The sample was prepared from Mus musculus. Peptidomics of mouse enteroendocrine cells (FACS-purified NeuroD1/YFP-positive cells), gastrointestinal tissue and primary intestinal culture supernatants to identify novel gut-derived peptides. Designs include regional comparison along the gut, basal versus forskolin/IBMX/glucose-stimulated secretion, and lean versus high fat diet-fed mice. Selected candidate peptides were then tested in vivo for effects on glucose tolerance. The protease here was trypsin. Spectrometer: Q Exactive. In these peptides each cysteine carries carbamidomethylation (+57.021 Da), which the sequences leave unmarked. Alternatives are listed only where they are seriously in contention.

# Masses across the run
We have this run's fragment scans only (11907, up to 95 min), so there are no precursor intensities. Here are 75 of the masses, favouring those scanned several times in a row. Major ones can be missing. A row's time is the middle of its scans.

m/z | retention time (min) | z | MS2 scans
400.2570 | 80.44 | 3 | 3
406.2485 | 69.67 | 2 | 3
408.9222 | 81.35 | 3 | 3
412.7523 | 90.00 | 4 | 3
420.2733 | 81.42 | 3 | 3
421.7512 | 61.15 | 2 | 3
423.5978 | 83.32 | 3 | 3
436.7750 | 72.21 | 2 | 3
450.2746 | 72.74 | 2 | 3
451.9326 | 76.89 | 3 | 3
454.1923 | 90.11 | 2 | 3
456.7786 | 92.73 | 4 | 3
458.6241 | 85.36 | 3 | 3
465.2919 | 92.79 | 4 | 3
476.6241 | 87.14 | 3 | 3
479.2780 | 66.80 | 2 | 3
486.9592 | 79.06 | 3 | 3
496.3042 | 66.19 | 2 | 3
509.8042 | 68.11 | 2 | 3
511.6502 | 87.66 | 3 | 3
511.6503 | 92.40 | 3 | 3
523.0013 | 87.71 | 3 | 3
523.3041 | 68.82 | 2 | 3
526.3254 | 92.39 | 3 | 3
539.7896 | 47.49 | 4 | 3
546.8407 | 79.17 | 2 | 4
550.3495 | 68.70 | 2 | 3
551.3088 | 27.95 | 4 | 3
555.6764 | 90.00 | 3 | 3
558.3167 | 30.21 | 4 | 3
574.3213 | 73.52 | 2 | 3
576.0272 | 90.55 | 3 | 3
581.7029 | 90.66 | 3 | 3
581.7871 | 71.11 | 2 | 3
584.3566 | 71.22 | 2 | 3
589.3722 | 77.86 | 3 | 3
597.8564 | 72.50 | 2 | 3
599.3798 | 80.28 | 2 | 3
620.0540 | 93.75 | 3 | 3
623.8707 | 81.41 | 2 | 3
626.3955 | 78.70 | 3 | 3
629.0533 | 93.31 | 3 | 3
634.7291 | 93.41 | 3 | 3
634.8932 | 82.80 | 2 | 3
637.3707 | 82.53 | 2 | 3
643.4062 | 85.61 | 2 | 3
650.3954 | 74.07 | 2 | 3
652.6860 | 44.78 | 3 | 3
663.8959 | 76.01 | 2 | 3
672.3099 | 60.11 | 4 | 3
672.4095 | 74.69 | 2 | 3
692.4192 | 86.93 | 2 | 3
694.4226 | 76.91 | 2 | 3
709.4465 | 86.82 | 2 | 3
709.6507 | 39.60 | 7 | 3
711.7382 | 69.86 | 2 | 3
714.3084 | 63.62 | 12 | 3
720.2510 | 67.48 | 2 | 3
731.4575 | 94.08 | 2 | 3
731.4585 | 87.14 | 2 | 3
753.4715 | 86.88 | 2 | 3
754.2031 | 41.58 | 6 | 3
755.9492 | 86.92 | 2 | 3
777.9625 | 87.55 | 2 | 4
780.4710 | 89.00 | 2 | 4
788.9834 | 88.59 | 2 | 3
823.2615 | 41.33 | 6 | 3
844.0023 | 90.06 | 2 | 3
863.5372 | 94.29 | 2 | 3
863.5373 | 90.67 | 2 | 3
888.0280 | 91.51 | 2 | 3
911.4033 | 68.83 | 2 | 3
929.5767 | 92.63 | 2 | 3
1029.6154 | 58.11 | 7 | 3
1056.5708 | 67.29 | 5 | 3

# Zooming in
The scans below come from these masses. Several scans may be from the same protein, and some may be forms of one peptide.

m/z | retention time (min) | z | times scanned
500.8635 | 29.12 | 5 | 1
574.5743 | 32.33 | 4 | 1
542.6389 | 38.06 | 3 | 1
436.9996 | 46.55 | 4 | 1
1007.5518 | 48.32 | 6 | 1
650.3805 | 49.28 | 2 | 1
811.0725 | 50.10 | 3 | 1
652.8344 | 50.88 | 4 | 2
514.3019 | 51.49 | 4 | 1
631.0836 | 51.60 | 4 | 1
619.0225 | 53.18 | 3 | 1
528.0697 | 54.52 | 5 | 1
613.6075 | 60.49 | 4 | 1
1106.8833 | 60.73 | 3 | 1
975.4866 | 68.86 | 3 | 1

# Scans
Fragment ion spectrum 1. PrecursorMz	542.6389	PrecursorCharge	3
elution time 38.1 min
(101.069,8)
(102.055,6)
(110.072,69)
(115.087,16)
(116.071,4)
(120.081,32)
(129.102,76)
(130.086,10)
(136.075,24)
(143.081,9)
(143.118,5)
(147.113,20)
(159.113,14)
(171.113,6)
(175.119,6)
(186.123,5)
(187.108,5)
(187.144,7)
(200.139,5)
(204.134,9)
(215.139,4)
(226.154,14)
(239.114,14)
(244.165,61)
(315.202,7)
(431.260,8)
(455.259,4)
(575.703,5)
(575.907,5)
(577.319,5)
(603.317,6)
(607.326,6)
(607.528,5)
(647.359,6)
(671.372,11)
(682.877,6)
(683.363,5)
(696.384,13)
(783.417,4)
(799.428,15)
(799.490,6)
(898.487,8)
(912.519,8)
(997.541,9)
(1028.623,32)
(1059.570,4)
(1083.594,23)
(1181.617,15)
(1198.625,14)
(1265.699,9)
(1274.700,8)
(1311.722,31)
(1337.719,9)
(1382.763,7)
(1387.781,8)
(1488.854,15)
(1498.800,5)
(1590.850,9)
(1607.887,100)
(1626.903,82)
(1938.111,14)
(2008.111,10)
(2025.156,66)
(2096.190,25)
Peptide: HTISKFLQENLAPK
Est. probability: 99%
Source protein: Isovaleryl-CoA dehydrogenase, mitochondrial (Ivd, Q9JHI5)
Peak identities: immonium Q 101.069; immonium E 102.055; immonium H 110.072; immonium F 120.081; y1-H2O 129.102; y1-NH3 130.086; y1 147.113; y2-H2O 226.154; b2 239.114; y2 244.165; y3 315.202; b11-H2O(2+) 647.359; y6 671.372; b12-H2O(2+) 682.877; b12-NH3(2+) 683.363; b6-H2O 696.384; y7 799.428; y8 912.519; y9 1059.570; b10-NH3 1181.617; b10 1198.625; y11 1274.700; b11 1311.722; b12 1382.763; y12 1387.781; y13 1488.854

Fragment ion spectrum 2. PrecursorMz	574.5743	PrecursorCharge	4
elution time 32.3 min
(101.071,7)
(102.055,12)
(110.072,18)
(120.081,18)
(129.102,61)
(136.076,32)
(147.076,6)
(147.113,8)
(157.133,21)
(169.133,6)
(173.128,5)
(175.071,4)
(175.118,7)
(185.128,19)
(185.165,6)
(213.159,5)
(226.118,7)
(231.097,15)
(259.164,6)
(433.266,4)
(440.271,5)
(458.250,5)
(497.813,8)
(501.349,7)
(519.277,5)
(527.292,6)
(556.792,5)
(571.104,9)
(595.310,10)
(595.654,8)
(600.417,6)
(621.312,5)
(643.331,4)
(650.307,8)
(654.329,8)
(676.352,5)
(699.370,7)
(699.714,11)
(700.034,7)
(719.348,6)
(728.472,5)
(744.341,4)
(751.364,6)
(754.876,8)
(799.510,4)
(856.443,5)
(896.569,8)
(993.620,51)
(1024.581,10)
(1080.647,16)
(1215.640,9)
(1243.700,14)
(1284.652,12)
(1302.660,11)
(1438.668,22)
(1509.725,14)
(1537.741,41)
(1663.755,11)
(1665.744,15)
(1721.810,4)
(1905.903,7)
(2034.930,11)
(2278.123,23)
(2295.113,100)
Peptide: NKKLEEGGPVYSPPAQVVVRK
Est. probability: 99%
Source protein: Mitochondrial proton/calcium exchanger protein (Letm1, Q9Z2I0)
Peak identities: immonium Q 101.071; immonium E 102.055; y1-H2O 129.102; immonium Y 136.076; y1 147.113; b2-NH3 226.118; y8-NH3(2+) 440.271; y4 501.349; y5 600.417; b12-NH3(2+) 643.331; y6 728.472; y7 799.510; b8 856.443; y8 896.569; y9 993.620; y10 1080.647; b11 1215.640; y11 1243.700; b12-H2O 1284.652; b12 1302.660

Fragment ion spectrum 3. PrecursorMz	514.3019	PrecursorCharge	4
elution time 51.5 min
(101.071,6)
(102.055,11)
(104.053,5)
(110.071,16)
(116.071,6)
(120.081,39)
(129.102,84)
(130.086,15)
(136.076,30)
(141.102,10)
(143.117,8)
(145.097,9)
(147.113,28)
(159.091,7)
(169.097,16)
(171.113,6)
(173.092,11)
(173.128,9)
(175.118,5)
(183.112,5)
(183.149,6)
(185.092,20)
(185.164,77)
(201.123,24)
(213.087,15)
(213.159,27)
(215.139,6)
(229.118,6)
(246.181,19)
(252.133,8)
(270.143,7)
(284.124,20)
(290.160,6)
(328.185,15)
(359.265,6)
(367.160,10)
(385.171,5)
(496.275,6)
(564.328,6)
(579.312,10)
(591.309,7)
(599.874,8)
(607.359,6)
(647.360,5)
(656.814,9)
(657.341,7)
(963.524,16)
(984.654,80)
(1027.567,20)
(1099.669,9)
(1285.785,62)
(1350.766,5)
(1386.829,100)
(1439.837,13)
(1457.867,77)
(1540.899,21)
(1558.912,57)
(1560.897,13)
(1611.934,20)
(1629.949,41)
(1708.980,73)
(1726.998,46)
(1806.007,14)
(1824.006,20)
Peptide: VIDPATATSVDLRDIKIVK
Est. probability: 99%
Source protein: T-complex protein 1 subunit delta (Cct4, P80315)
Peak identities: y1-H2O 129.102; y1-NH3 130.086; internal PA-CO 141.102; internal AT-CO 145.097; y1 147.113; internal PA 169.097; internal AT 173.092; internal DP-CO 185.092; a2 185.164; internal ID-CO 201.123; internal DP 213.087; b2 213.159; internal ID 229.118; y2 246.181; internal PAT-H2O 252.133; internal PAT 270.143; internal DPA 284.124; b3 328.185; y3 359.265; internal DPAT 385.171; b5 496.275; b6-H2O 579.312; y10(2+) 599.874; y8 984.654; y11 1285.785; y12 1386.829; y13 1457.867; y14-H2O 1540.899; y14 1558.912; y15-H2O 1611.934; y15 1629.949; y16-H2O 1708.980; y16 1726.998; y17-H2O 1824.006

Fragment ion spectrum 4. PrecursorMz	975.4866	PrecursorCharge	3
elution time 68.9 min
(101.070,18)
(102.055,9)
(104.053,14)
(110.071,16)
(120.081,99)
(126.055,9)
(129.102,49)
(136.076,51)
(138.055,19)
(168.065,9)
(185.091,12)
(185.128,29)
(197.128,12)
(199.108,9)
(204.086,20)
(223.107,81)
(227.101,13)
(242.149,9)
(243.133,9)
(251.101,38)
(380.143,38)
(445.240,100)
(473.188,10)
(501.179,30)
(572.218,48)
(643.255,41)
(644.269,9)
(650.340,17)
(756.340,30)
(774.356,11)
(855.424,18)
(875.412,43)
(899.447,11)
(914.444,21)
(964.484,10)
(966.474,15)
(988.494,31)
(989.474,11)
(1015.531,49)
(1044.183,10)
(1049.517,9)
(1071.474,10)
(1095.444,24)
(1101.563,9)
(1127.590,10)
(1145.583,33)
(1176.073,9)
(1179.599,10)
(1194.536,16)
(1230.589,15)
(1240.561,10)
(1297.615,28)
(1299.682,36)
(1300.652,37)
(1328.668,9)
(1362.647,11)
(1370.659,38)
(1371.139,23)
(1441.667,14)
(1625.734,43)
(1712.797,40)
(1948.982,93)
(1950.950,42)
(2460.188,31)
Peptide: IAFGGEMDEATRYLAPTILTDVDPNSK
Est. probability: 90%
Source protein: Aldehyde dehydrogenase family 3 member A2 (Aldh3a2, P47740)
Peak identities: immonium E 102.055; immonium M 104.053; immonium F 120.081; y1-H2O 129.102; immonium Y 136.076; b2 185.128; y4 445.240; y12(2+) 650.340; y7-H2O 756.340; y7 774.356; y8 875.412; y9 988.494; y10 1101.563; y12 1299.682; y25(2+) 1370.659; b13 1441.667; b15 1625.734

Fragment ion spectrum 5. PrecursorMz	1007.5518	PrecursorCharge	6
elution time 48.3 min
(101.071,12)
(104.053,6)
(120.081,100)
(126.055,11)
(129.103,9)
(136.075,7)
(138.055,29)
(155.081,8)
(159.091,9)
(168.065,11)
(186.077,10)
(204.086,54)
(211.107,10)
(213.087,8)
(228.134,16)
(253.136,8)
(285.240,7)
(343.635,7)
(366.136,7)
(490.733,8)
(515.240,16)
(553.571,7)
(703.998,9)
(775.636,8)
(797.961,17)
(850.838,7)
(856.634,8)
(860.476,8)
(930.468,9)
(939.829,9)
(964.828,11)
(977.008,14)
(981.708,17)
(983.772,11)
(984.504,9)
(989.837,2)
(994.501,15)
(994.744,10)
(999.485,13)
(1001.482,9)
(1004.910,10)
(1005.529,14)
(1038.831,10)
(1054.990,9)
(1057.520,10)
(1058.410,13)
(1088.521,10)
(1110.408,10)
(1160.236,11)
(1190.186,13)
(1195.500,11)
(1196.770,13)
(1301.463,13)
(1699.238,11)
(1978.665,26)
Peptide: unidentified

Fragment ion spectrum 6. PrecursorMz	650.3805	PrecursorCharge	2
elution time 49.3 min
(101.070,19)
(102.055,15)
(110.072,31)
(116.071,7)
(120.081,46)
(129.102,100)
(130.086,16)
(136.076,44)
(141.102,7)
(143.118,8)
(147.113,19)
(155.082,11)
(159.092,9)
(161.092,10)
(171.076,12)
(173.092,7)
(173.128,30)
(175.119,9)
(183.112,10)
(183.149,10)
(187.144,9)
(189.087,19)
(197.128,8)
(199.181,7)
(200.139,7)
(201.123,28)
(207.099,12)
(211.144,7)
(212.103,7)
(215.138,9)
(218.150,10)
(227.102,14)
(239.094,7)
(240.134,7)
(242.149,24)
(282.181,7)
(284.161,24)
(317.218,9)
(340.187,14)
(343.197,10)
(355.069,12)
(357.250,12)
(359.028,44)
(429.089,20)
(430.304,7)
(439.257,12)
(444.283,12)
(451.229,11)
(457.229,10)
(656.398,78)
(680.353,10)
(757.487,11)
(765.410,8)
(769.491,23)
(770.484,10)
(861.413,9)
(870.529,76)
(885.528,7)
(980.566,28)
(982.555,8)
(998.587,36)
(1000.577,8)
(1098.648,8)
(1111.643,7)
Peptide: STLQTLPEIVAK
Est. probability: 99%
Source protein: Mitochondrial proton/calcium exchanger protein (Letm1, Q9Z2I0)
Peak identities: immonium Q 101.070; immonium E 102.055; y1-H2O 129.102; y1-NH3 130.086; y1 147.113; a2 161.092; b2-H2O 171.076; b2 189.087; y2-H2O 200.139; y2-NH3 201.123; y2 218.150; b3-H2O 284.161; y3 317.218; internal LPE 340.187; internal TLQ 343.197; y4 430.304; internal PEIV 439.257; y6 656.398; y8 870.529; y9 998.587

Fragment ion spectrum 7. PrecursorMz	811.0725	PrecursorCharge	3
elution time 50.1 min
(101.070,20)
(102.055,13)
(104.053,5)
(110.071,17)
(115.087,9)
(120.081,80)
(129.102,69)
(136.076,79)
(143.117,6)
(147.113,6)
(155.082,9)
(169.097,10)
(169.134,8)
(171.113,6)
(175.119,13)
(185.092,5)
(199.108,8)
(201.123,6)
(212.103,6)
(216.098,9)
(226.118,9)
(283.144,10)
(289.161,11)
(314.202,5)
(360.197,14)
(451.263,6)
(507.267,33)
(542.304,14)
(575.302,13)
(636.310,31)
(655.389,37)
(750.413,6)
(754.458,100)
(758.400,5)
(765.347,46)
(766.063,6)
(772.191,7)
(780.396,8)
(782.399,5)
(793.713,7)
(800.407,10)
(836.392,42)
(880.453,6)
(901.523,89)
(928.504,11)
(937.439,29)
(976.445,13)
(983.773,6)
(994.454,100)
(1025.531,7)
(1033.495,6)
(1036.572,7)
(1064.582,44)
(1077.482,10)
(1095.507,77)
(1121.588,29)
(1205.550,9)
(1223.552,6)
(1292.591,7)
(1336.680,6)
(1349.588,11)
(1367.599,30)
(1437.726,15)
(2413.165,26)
Peptide: TGRNIIVFYGSQTGTAEEFANR
Est. probability: 99%
Source protein: NADPH--cytochrome P450 reductase (Por, P37040)
Peak identities: immonium Q 101.070; immonium E 102.055; immonium F 120.081; immonium Y 136.076; y1 175.119; internal SQ 216.098; y2 289.161; y3 360.197; b8(2+) 451.263; y4 507.267; b5 542.304; y5 636.310; b6 655.389; b7 754.458; y6 765.347; y7 836.392; b8 901.523; y8 937.439; y9-H2O 976.445; y9 994.454; b9 1064.582; y10-H2O 1077.482; y10 1095.507; b10 1121.588; y11-H2O 1205.550; y11 1223.552; y12-H2O 1292.591; b12 1336.680; y13-H2O 1349.588; y13 1367.599; b13 1437.726

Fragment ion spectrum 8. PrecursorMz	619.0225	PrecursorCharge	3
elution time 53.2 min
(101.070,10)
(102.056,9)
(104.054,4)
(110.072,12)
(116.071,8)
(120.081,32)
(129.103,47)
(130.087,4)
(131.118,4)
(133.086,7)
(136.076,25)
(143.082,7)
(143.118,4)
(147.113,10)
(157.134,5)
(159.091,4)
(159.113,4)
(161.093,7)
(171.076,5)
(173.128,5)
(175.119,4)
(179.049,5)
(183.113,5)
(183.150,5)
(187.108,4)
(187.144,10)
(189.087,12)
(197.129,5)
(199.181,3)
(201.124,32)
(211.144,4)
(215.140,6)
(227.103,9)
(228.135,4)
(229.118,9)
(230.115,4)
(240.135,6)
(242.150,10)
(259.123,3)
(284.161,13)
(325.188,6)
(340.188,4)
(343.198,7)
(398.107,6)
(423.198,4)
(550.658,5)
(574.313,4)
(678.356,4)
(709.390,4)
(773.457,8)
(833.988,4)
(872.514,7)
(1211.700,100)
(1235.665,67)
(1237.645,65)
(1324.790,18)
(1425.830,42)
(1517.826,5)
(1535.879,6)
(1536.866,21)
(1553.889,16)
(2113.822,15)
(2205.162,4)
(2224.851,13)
Compared with scan 6, the neutral mass is about 555.30 Da heavier. The peaks in common include scan 6's b2 and y1. Moved by the same mass: that scan's y2 to 773.457 (y7 here), y3 to 872.514 (y8 here), y6 to 1211.700 (y11 here), y8 to 1425.830 (y13 here), y9 to 1553.889 (y14 here).
Peptide: STLQTLPEIVAKEAQVK
Est. probability: 99%
Source protein: Mitochondrial proton/calcium exchanger protein (Letm1, Q9Z2I0)
Peak identities: immonium Q 101.070; immonium E 102.056; y1-H2O 129.103; y1-NH3 130.087; y1 147.113; a2 161.093; b2-H2O 171.076; b2 189.087; b3-H2O 284.161; internal LPE 340.188; y6-NH3(2+) 343.198; y5 574.313; y7 773.457; y15(2+) 833.988; y8 872.514; y11 1211.700; y12 1324.790; y13 1425.830; y14-H2O 1535.879; y14-NH3 1536.866; y14 1553.889

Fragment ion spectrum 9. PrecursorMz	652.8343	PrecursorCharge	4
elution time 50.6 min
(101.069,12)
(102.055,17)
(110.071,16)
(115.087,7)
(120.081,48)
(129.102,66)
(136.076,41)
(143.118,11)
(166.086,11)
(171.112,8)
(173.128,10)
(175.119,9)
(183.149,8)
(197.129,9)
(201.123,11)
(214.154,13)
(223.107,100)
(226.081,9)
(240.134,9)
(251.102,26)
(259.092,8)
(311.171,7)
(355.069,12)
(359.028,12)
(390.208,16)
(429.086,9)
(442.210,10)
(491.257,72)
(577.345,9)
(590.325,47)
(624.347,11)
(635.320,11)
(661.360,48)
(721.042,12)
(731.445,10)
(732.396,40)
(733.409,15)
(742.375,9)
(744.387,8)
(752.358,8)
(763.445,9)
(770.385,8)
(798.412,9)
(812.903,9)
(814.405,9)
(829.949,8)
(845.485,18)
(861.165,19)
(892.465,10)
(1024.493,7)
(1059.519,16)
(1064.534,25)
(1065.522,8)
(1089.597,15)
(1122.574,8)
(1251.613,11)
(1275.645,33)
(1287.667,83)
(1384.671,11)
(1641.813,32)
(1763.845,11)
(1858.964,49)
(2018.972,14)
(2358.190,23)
Peptide: SYENQKPPFDAKNPFLAAVTTNR
Est. probability: 90%
Source protein: NADPH--cytochrome P450 reductase (Por, P37040)
Peak identities: immonium Q 101.069; immonium E 102.055; immonium F 120.081; immonium Y 136.076; internal AV-CO 143.118; internal AV 171.112; internal VT-CO 173.128; y1 175.119; internal VT 201.123; a2 223.107; b2 251.102; y3 390.208; y4 491.257; y5 590.325; y6 661.360; y7 732.396; y8 845.485; b19(2+) 1059.519; y10 1089.597; b15 1763.845; y17 1858.964; b18 2018.972; y21 2358.190

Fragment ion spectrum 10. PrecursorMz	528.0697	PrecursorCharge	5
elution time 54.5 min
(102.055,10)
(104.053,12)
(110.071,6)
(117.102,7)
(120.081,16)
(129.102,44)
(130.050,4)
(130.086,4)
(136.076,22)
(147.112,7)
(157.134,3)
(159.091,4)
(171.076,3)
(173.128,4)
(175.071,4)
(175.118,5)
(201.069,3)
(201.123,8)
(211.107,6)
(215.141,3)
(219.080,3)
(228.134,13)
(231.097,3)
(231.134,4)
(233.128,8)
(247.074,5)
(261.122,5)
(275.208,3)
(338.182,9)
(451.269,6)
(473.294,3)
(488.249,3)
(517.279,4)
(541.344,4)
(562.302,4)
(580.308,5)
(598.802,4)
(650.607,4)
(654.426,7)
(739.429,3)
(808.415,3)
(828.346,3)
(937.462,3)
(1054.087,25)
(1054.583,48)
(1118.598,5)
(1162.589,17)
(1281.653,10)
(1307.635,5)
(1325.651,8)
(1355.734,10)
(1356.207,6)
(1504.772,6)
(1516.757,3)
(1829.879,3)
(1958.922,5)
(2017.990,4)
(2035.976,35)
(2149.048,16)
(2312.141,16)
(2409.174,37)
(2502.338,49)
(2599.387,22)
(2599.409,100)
Peptide: VQPYLDEFQKKWHEEVEIYR
Est. probability: 99%
Source protein: Apolipoprotein A-I (APOA1, P15497, Bos taurus), a common contaminant
Peak identities: immonium E 102.055; immonium H 110.071; immonium F 120.081; immonium Y 136.076; immonium W 159.091; y1 175.118; b2-NH3 211.107; b2 228.134; y2 338.182; y3 451.269; b4 488.249; y4-H2O 562.302; y4 580.308; y6 808.415; y7 937.462; y15-H2O 2017.990; y15 2035.976; y16 2149.048; y17 2312.141; y18 2409.174

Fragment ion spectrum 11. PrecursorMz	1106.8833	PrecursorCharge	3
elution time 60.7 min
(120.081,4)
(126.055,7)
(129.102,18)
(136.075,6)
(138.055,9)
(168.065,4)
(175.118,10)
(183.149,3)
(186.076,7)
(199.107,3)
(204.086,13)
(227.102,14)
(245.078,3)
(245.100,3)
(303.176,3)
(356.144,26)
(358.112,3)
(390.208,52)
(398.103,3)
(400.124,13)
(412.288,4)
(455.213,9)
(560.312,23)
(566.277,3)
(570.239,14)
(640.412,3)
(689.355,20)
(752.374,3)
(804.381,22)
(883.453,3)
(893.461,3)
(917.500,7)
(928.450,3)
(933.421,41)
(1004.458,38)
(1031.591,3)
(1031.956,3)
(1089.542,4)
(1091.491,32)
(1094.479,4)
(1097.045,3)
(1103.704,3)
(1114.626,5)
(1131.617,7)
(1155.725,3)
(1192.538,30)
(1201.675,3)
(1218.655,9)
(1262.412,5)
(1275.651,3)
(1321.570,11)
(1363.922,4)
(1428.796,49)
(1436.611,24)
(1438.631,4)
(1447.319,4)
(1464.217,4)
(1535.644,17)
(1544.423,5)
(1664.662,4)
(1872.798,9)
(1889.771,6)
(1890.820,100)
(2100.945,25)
Peptide: ALKVLDNYLTSPLPEEVDETSAEDEGISQR
Est. probability: 99%
Source protein: Chloride intracellular channel protein 1 (Clic1, Q9Z1Q5)
Peak identities: immonium Y 136.075; y1 175.118; internal PE-CO 199.107; internal PE 227.102; internal DE 245.078; y2 303.176; internal PEE 356.144; y3 390.208; b4 412.288; internal PEEV 455.213; y5 560.312; internal PLPEE 566.277; internal PEEVD 570.239; y6 689.355; y7 804.381; b8 917.500; y8 933.421; y9 1004.458; y10 1091.491; y20(2+) 1094.479; y11 1192.538; b11 1218.655; y12 1321.570; b13 1428.796; y13 1436.611; y17-H2O 1872.798; y17 1890.820; y19 2100.945

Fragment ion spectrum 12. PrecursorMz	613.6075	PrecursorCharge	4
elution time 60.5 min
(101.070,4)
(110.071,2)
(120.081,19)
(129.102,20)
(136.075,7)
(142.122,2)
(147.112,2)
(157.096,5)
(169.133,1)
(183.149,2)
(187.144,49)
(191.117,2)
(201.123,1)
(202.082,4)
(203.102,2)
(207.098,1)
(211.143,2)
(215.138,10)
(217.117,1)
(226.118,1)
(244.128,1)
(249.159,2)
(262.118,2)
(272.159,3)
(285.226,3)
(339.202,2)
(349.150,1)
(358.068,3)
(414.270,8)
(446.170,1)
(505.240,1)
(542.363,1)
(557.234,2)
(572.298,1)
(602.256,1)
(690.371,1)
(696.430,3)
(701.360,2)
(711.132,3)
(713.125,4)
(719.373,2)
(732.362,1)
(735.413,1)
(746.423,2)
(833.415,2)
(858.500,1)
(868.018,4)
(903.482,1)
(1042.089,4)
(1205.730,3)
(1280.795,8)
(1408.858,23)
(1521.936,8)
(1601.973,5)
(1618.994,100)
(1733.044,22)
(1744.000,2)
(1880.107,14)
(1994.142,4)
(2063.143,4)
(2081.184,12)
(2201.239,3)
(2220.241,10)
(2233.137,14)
Peptide: TIGVSNFNPLQIERILNKPGLK
Est. probability: 99%
Source protein: Aldo-keto reductase family 1 member B1 (Akr1b1, P45376)
Peak identities: immonium Q 101.070; immonium F 120.081; y1-H2O 129.102; y1 147.112; internal GV 157.096; internal PL-CO 183.149; a2 187.144; internal SN 202.082; internal PL 211.143; b2 215.138; internal GVS-H2O 226.118; internal GVS 244.128; internal NF 262.118; b3 272.159; internal PLQ 339.202; internal SNF 349.150; y4 414.270; y5 542.363; b6 572.298; y12-NH3(2+) 696.430; b7-H2O 701.360; b7 719.373; y20(3+) 746.423; b8 833.415; y15-NH3(2+) 858.500; y11 1280.795; y12 1408.858; y13 1521.936; y14-NH3 1601.973; y14 1618.994; y15 1733.044; y16 1880.107; y17 1994.142; y18-H2O 2063.143; y18 2081.184; y20-NH3 2220.241

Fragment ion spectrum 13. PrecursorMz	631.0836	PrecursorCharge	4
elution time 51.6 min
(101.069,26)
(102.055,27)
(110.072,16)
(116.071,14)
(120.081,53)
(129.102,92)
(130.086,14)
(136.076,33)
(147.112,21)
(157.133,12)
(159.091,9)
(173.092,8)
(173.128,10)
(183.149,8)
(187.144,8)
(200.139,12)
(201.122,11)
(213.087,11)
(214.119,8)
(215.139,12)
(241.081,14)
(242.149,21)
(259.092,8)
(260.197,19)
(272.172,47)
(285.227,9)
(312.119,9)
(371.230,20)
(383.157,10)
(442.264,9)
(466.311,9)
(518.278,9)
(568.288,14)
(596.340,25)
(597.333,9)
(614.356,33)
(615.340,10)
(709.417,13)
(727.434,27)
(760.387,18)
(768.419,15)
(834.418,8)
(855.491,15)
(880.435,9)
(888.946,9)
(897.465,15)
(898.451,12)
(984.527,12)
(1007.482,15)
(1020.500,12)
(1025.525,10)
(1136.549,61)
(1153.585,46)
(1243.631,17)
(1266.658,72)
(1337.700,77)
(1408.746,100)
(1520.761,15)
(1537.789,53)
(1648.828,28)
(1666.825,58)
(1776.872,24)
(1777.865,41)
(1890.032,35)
Peptide: AKLEATLQEEAAIQQEHLEELK
Est. probability: 99%
Source protein: Mitochondrial proton/calcium exchanger protein (Letm1, Q9Z2I0)
Peak identities: immonium Q 101.069; immonium E 102.055; immonium H 110.072; y1-H2O 129.102; y1-NH3 130.086; y1 147.112; internal AT 173.092; internal TL-CO 187.144; b2 200.139; internal TL 215.139; internal EE-H2O 241.081; internal LQ 242.149; internal EE 259.092; y2 260.197; a3 285.227; y3-H2O 371.230; b4 442.264; y4 518.278; y9-H2O(2+) 568.288; b6-H2O 596.340; b6 614.356; b7-H2O 709.417; b7 727.434; y13-H2O(2+) 760.387; y6 768.419; b8 855.491; y7-NH3 880.435; y15-H2O(2+) 888.946; y7 897.465; b9 984.527; y8 1025.525; y9-NH3 1136.549; y9 1153.585; y10 1266.658; y11 1337.700; y12 1408.746; y13-NH3 1520.761; y13 1537.789; y14-H2O 1648.828; y14 1666.825; y15-H2O 1776.872; y15-NH3 1777.865

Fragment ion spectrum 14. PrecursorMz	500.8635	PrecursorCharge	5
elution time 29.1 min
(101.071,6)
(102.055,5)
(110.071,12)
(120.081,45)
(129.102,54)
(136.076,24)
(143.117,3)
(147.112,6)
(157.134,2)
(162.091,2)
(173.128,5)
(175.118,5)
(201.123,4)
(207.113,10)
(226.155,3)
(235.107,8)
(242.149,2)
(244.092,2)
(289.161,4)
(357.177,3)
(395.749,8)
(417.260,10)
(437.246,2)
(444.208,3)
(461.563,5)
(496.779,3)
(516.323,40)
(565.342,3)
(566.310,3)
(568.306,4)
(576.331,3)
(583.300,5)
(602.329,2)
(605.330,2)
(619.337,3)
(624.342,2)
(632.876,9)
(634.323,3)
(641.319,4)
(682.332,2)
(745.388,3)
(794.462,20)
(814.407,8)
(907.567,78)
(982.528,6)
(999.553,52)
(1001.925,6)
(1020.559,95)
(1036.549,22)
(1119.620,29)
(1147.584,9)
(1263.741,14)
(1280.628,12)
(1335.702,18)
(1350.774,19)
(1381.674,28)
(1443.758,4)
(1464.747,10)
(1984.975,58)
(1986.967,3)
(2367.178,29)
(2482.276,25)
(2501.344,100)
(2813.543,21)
Peptide: RSPSRPLPEVTDEYKNDVKNR
Est. probability: 99%
Source protein: Lupus La protein homolog (Ssb, P32067)
Peak identities: immonium E 102.055; immonium Y 136.076; internal VT-CO 173.128; y1 175.118; internal VT 201.123; y2 289.161; y3 417.260; y7(2+) 437.246; y4 516.323; b5-H2O 566.310; y9(2+) 583.300; b11-NH3(2+) 602.329; y11-H2O(2+) 682.332; y6 745.388; b7 794.462; b14(2+) 814.407; b9 1020.559; y8 1036.549; b10 1119.620; y9-H2O 1147.584; y10 1280.628; b12 1335.702; y11 1381.674; b13 1464.747; b17 1984.975

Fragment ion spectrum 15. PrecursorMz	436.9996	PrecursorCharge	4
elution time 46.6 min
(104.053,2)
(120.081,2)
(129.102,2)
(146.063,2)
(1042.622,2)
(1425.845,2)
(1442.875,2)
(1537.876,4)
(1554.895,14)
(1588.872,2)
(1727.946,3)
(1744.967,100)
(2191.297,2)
Peptide: [Acetyl]-MERQVLRLRQAFR
Est. probability: 45%
Alternative assignments: anything else, probability 55%
Source protein: Aldehyde dehydrogenase family 3 member A2 (Aldh3a2, P47740), if the peptide is right
Peak identities: immonium M 104.053; immonium F 120.081; a1 146.063; y8-NH3 1042.622; y11-NH3 1425.845; y11 1442.875; y12-NH3 1554.895; prec 1744.967

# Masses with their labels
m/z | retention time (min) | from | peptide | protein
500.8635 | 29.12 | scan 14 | RSPSRPLPEVTDEYKNDVKNR | Ssb
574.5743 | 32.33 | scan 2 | NKKLEEGGPVYSPPAQVVVRK | Letm1
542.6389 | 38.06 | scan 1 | HTISKFLQENLAPK | Ivd
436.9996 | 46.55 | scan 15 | [Acetyl]-MERQVLRLRQAFR (only a guess) | Aldh3a2, if the peptide is right
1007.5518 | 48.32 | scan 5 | unknown | -
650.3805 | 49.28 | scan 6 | STLQTLPEIVAK | Letm1
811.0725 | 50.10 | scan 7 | TGRNIIVFYGSQTGTAEEFANR | Por
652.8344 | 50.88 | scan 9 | SYENQKPPFDAKNPFLAAVTTNR | Por
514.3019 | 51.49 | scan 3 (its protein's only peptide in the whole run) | VIDPATATSVDLRDIKIVK | Cct4 (rests on one peptide)
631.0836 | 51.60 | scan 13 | AKLEATLQEEAAIQQEHLEELK | Letm1
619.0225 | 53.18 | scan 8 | STLQTLPEIVAKEAQVK | Letm1
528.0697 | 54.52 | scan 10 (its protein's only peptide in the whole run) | VQPYLDEFQKKWHEEVEIYR | APOA1 of Bos taurus, a contaminant (rests on one peptide)
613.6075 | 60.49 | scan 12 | TIGVSNFNPLQIERILNKPGLK | Akr1b1
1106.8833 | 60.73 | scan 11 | ALKVLDNYLTSPLPEEVDETSAEDEGISQR | Clic1
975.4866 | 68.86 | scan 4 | IAFGGEMDEATRYLAPTILTDVDPNSK | Aldh3a2

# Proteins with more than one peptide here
- Scans 2, 6, 8 and 13: 4 peptides of Mitochondrial proton/calcium exchanger protein (Letm1, Q9Z2I0). These scans cover residues 130-150, 434-450 and 463-484 of its 738 residues.
- Scans 7 and 9: 2 peptides of NADPH--cytochrome P450 reductase (Por, P37040). These scans cover residues 76-97 and 268-290 of its 678 residues.